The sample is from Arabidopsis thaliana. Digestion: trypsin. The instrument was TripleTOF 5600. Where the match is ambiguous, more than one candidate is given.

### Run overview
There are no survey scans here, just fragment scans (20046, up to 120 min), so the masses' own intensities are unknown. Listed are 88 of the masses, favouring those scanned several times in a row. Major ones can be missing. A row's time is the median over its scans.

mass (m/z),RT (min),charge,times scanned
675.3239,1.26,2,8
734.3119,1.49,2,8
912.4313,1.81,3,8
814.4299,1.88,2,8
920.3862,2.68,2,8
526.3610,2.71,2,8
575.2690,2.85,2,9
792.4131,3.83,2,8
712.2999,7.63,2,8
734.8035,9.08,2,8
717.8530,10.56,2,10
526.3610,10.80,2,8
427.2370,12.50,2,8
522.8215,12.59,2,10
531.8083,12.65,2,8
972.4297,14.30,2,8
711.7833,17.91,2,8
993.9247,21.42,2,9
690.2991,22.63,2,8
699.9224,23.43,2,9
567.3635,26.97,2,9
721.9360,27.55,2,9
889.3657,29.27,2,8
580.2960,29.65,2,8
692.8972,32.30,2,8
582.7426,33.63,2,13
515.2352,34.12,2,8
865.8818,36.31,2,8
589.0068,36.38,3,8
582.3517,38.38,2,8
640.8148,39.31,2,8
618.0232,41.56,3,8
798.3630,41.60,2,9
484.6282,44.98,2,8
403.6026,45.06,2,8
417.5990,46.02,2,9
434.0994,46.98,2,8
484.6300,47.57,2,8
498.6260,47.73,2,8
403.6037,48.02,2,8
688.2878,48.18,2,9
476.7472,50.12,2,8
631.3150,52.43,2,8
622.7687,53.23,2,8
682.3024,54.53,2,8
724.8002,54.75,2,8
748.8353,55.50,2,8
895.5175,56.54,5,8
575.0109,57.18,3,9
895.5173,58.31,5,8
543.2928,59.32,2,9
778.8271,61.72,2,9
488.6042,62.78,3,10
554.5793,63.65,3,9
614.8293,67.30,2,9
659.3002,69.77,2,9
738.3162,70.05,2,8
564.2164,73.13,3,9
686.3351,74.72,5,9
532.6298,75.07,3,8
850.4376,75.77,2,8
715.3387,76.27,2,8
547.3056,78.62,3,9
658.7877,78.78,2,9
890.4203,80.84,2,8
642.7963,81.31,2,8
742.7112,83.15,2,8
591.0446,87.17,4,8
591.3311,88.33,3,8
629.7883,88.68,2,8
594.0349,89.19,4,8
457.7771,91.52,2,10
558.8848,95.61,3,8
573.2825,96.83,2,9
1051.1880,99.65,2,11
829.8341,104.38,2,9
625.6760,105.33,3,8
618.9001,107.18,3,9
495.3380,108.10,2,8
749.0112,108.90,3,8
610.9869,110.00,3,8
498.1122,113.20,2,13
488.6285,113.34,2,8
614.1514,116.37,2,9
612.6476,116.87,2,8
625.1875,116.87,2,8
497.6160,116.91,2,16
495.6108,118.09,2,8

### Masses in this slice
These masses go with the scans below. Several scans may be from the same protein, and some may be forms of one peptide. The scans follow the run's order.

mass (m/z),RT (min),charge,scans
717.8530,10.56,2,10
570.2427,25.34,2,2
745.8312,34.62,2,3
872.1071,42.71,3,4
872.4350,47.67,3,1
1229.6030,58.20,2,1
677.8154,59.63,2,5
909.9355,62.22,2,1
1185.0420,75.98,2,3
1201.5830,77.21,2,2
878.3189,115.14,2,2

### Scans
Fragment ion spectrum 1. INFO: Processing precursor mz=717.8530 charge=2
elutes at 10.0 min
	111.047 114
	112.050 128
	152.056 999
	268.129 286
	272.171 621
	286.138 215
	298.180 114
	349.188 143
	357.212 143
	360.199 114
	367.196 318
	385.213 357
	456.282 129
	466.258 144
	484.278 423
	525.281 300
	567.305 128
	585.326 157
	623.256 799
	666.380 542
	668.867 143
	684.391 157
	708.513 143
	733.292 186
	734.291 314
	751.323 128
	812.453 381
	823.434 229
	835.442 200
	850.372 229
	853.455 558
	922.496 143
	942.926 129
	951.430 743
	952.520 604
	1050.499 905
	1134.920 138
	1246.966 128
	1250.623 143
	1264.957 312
Peak labels: 272.171: y2, 623.256: y5, 751.323: y6, 850.372: y7, 951.430: y8, 1050.499: y9, 1250.623: y11, 286.138: b3, 385.213: b4, 484.278: b5, 585.326: b6, 684.391: b7, 812.453: b8, 525.281: y5-98, 733.292: y6-18, 734.291: y6-17, 853.455: y8-98, 952.520: y9-98, 268.129: b3-18, 367.196: b4-18, 466.258: b5-18, 567.305: b6-18, 666.380: b7-18, 357.212: a4, 456.282: a5, 668.867: parent-98^2, 298.180: int(PTV)
Peptide candidates:
- SPTVVTVQPSS[+79.9663]PR (90%)
- SPTVVTVQPS[+79.9663]SPR (5%)
The peaks do not settle the modification site.

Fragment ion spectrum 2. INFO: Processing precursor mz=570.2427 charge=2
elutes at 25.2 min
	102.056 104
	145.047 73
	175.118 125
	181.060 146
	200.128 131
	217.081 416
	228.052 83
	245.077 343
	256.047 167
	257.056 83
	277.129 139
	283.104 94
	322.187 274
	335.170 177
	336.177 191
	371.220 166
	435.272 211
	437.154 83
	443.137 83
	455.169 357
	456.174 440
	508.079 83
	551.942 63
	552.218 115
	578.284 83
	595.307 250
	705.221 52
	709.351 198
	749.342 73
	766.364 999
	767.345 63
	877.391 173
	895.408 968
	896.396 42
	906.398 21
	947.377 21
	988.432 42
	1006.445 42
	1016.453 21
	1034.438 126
Peak labels: 175.118: y1, 322.187: y2, 435.272: y3, 595.307: y4, 709.351: y5, 766.364: y6, 895.408: y7, 245.077: b2, 705.221: b6, 578.284: y4-17, 749.342: y6-17, 877.391: y7-18, 1006.445: y8-18, 217.081: a2, 102.056: Imm-E
Peptide candidates:
- DEEGNC[+57.0215]IFR (99%)

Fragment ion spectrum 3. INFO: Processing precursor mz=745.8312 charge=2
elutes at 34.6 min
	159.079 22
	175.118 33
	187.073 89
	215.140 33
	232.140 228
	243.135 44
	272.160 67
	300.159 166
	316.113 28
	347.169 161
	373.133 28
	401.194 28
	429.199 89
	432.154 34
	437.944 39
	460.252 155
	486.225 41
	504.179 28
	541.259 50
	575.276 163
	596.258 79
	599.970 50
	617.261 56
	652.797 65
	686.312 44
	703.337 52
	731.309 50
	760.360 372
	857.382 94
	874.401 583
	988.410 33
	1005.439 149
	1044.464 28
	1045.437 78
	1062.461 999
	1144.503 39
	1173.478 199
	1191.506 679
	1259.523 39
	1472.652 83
Peak labels: 175.118: y1, 232.140: y2, 347.169: y3, 460.252: y4, 575.276: y5, 703.337: y6, 760.360: y7, 874.401: y8, 1005.439: y9, 1062.461: y10, 1191.506: y11, 596.258: y11^2, 652.797: y12^2, 187.073: b2, 300.159: b3, 429.199: b4, 486.225: b5, 617.261: b6, 731.309: b7, 1144.503: b11, 1259.523: b12, 686.312: y6-17, 857.382: y8-17, 988.410: y9-17, 1044.464: y10-18, 1045.437: y10-17, 1173.478: y11-18, 159.079: a2, 272.160: a3, 215.140: int(IE-28), 243.135: int(IE), 432.154: int(EGMN)
Peptide candidates:
- DAIEGMNGQDLDGR (99%)

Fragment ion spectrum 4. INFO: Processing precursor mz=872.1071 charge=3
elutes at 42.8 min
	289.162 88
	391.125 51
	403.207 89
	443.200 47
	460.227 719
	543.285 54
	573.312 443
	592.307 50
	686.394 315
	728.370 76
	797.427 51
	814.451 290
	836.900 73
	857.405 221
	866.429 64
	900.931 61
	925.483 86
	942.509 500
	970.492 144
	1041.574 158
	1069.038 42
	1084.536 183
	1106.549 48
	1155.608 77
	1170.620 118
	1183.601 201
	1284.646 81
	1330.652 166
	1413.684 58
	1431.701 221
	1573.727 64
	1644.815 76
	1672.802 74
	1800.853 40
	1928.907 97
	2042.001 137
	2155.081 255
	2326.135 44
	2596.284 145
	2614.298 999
Peak labels: 289.162: y2, 403.207: y3, 460.227: y4, 573.312: y5, 686.394: y6, 814.451: y7, 942.509: y8, 1041.574: y9, 1170.620: y10, 1330.652: y11, 1431.701: y12, 1644.815: y14, 543.285: b5, 728.370: b7, 857.405: b8, 970.492: b9, 1084.536: b10, 1183.601: b11, 592.307: b11^2, 1284.646: b12, 1573.727: b14, 1672.802: b15, 836.900: b15^2, 1800.853: b16, 900.931: b16^2, 1928.907: b17, 2042.001: b18, 2155.081: b19, 1106.549: b20^2, 2326.135: b21, 443.200: y4-17, 797.427: y7-17, 925.483: y8-17, 1413.684: y12-18, 1069.038: b19-18^2, 1155.608: a11, 866.429: parent-17^3, 2614.298: parent, 391.125: int(TC[+57.0215]E)
Peptide candidates:
- GRDTLGQEINVTC[+57.0215]EVQQLLGNNR (99%)

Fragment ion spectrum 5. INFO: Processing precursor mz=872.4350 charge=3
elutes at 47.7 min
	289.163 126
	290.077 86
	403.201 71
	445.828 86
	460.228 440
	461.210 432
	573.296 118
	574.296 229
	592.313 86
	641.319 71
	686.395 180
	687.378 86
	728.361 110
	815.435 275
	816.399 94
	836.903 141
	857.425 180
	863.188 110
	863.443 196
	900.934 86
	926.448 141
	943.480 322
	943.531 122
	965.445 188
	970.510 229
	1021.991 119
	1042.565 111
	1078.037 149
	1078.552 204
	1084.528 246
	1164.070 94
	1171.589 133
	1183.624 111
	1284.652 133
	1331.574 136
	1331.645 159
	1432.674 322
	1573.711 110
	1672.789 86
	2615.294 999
Compared with scan 4, this peptide measures about 0.98 Da heavier. Shared peaks include that scan's b11, b11^2, b12, b14, b15, b15^2, b16^2 and y2. Shifted by that mass: scan 4's y4 to 461.210, y5 to 574.296, y6 to 687.378, y7 to 815.435, y8 to 943.480.
Peak labels: 289.163: y2, 461.210: y4, 574.296: y5, 687.378: y6, 815.435: y7, 943.480: y8, 1042.565: y9, 1171.589: y10, 1331.645: y11, 1432.674: y12, 728.361: b7, 857.425: b8, 970.510: b9, 1084.528: b10, 1183.624: b11, 592.313: b11^2, 1284.652: b12, 1573.711: b14, 1672.789: b15, 836.903: b15^2, 900.934: b16^2, 1078.037: b19^2, 1164.070: b21^2, 2615.294: parent
Peptide candidates:
- GRDTLGQEINVTC[+57.0215]EVQQLLGN[+0.9840]NR (80%)
- GRDTLGQEINVTC[+57.0215]EVQQ[+0.9840]LLGNNR (15%)
The peaks do not settle the modification site.

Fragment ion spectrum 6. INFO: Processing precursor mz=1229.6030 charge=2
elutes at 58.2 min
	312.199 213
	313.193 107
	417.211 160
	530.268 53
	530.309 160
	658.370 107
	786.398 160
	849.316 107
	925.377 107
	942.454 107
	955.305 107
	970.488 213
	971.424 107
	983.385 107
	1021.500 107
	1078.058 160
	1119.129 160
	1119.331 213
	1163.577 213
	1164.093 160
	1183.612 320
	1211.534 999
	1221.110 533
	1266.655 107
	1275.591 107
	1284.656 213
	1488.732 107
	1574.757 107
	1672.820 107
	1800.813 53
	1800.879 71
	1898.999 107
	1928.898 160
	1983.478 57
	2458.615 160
Against scan 4, this peptide measures about 156.11 Da lighter. Recurring here: scan 4's b9, b11, b12, b15, b16 and b17. Shifted by that mass: scan 4's y5 to 417.211 (y4 here), y8 to 786.398 (y7 here), y12 to 1275.591 (y11 here), y14 to 1488.732 (y13 here).
Peak labels: 417.211: y4, 786.398: y7, 1275.591: y11, 1488.732: y13, 970.488: b9, 1183.612: b11, 1284.656: b12, 1672.820: b15, 1800.879: b16, 1928.898: b17, 1021.500: b18^2, 1078.058: b19^2, 1163.577: b21^2, 1266.655: b12-18, 1221.110: parent-17^2
Peptide candidates:
- GRDTLGQEINVTC[+57.0215]EVQQLLGNN (90%)

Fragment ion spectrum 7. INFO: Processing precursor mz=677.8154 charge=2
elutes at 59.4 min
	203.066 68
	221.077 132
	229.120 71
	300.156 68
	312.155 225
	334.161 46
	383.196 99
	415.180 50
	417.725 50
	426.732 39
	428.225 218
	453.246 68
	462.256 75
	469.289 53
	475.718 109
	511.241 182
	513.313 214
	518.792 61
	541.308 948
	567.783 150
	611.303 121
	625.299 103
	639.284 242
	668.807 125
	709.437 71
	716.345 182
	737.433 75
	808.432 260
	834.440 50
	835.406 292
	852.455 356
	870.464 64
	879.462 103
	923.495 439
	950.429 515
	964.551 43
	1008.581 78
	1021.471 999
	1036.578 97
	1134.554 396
Peak labels: 221.077: y2, 334.161: y3, 716.345: y7, 639.284: b5, 835.406: b7, 950.429: b8, 475.718: b8^2, 1021.471: b9, 511.241: b9^2, 1134.554: b10, 567.783: b10^2, 625.299: b11^2, 203.066: y2-18, 428.225: b4-98, 541.308: b5-98, 737.433: b7-98, 852.455: b8-98, 426.732: b8-98^2, 923.495: b9-98, 462.256: b9-98^2, 1036.578: b10-98, 518.792: b10-98^2, 668.807: parent-18^2, 229.120: int(ID), 300.156: int(DAI), 312.155: int(PVD), 415.180: int(DAID), 611.303: int(PVDAID)
Peptide candidates:
- RTTS[+79.9663]LPVDAIDS (45%)
- RTT[+79.9663]SLPVDAIDS (30%)
- RT[+79.9663]TSLPVDAIDS (25%)
The peaks do not settle the modification site.

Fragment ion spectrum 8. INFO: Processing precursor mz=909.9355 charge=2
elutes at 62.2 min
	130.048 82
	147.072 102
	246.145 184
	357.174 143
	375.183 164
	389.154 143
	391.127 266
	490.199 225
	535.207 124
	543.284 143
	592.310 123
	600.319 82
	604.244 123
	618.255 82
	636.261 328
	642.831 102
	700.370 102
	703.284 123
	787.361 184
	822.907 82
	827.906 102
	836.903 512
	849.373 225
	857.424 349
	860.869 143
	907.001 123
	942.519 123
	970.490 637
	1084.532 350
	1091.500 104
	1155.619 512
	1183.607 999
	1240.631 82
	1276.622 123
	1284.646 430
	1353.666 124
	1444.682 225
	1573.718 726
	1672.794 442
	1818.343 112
Against scan 6, this peptide measures about 639.33 Da lighter. Shared peaks include scan 6's b9, b11, b12 and b15. Shifted by that mass: scan 6's y11 to 636.261 (y5 here).
Peak labels: 246.145: y2, 375.183: y3, 636.261: y5, 849.373: y7, 1091.500: y9, 543.284: b5, 600.319: b6, 857.424: b8, 970.490: b9, 1084.532: b10, 1183.607: b11, 592.310: b11^2, 1284.646: b12, 642.831: b12^2, 1444.682: b13, 1573.718: b14, 787.361: b14^2, 1672.794: b15, 836.903: b15^2, 130.048: y1-17, 357.174: y3-18, 618.255: y5-18, 827.906: b15-18^2, 391.127: int(TC[+57.0215]E)
Peptide candidates:
- GRDTLGQEINVTC[+57.0215]EVQ (99%)

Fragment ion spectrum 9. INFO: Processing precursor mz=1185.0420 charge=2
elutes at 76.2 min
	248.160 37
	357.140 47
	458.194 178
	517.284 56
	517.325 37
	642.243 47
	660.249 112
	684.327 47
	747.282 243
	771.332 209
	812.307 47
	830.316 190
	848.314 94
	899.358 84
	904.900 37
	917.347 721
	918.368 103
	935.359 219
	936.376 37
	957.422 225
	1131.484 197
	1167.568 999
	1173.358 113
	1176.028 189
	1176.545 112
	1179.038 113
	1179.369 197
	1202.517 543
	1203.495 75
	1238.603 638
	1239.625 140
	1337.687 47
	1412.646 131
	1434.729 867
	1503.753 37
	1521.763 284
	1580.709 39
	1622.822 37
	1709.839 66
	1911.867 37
Peak labels: 248.160: y2, 771.332: y7, 957.422: y9, 1167.568: y11, 1238.603: y12, 1337.687: y13, 1434.729: y14, 1521.763: y15, 1622.822: y16, 1709.839: y17, 1911.867: y19, 357.140: b3, 458.194: b4, 660.249: b6, 747.282: b7, 848.314: b8, 935.359: b9, 1131.484: b11, 1202.517: b12, 1412.646: b14, 1503.753: y15-18, 642.243: b6-18, 830.316: b8-18, 917.347: b9-18, 1176.028: parent-18^2, 1176.545: parent-17^2
Peptide candidates:
- [+42.0106]-ADQTSDSTSPVAPLSVSS[+79.9663]PTATK (60%)
- [+42.0106]-ADQTSDSTSPVAPLSVSSPT[+79.9663]ATK (20%)
- [+42.0106]-ADQTSDSTSPVAPLSVS[+79.9663]SPTATK (15%)
The peaks do not settle the modification site.

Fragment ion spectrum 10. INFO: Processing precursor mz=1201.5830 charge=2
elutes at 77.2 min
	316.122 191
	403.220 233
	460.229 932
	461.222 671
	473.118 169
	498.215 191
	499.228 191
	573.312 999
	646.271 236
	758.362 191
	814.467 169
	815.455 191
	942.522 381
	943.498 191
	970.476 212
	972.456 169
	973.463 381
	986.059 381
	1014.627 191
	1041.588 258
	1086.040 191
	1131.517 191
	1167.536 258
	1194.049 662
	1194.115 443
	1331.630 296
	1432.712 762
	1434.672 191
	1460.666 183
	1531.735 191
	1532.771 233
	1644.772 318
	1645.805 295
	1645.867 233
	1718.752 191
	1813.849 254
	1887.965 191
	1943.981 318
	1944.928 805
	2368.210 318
Peak labels: 460.229: y4, 573.312: y5, 814.467: y7, 943.498: y8, 1331.630: y11, 1432.712: y12, 1531.735: y13, 1645.805: y14, 970.476: b9, 498.215: b5-17
Peptide candidates:
- DTLGQEINVTC[+57.0215]EVQ[+0.9840]QLLGNNR (25%)
- DTLGQEINVTC[+57.0215]EVQQ[+0.9840]LLGNNR (10%)
- anything else (65%)
The peaks do not settle the modification site.

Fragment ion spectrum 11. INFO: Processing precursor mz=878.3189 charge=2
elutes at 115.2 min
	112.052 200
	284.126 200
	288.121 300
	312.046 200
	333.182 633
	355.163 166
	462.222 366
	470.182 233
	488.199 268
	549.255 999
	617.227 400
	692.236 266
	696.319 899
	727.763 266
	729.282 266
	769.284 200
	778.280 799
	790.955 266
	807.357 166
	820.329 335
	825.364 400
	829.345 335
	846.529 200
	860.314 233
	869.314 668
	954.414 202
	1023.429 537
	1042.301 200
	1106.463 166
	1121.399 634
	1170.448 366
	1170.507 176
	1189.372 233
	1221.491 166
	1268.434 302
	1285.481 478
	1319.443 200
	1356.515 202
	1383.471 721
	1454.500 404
Peak labels: 333.182: y3, 462.222: y4, 549.255: y5, 696.319: y6, 825.364: y7, 954.414: y8, 1121.399: y9, 1268.434: y10, 1383.471: y11, 692.236: y11^2, 1454.500: y12, 727.763: y12^2, 778.280: y13^2, 488.199: b5, 807.357: y7-18, 1023.429: y9-98, 1170.448: y10-98, 1285.481: y11-98, 1356.515: y12-98, 729.282: y13-98^2, 769.284: y13-18^2, 284.126: b3-18, 355.163: b4-18, 470.182: b5-18, 617.227: b6-18, 1042.301: b9-18, 1189.372: b10-18, 829.345: parent-98^2, 869.314: parent-18^2, 288.121: int(TAD)
Peptide candidates:
- EATADM[+15.9949]S[+79.9663]EEFSEGEK (99%)

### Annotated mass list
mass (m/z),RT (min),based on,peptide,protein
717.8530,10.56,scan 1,SPTVVTVQPSS[+79.9663]PR (site uncertain),hypothetical protein (A0A7G2DQ29)
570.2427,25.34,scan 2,DEEGNC[+57.0215]IFR,HEMC
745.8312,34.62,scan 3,DAIEGMNGQDLDGR,RBG7
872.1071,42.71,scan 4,GRDTLGQEINVTC[+57.0215]EVQQLLGNNR,atpB
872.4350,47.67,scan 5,GRDTLGQEINVTC[+57.0215]EVQQLLGN[+0.9840]NR (site uncertain),atpB
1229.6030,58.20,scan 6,GRDTLGQEINVTC[+57.0215]EVQQLLGNN,atpB
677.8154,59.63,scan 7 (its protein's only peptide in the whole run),RTTS[+79.9663]LPVDAIDS (site uncertain),WNK1 (rests on one peptide)
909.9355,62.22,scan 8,GRDTLGQEINVTC[+57.0215]EVQ,atpB
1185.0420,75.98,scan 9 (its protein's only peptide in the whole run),[+42.0106]-ADQTSDSTSPVAPLSVSS[+79.9663]PTATK (site uncertain),Uveal autoantigen with coiled-coil/ankyrin (A0A1P8B3W0) (rests on one peptide)
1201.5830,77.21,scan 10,DTLGQEINVTC[+57.0215]EVQ[+0.9840]QLLGNNR (only a guess),"atpB, if the peptide is right"
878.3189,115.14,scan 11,EATADM[+15.9949]S[+79.9663]EEFSEGEK,SPS1

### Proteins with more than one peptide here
- Scans 4, 5, 6 and 8: 3 peptides of ATP synthase subunit beta, chloroplastic (atpB, P19366). These scans cover residues 51-73 of its 498 residues. Scan 10 may belong here too.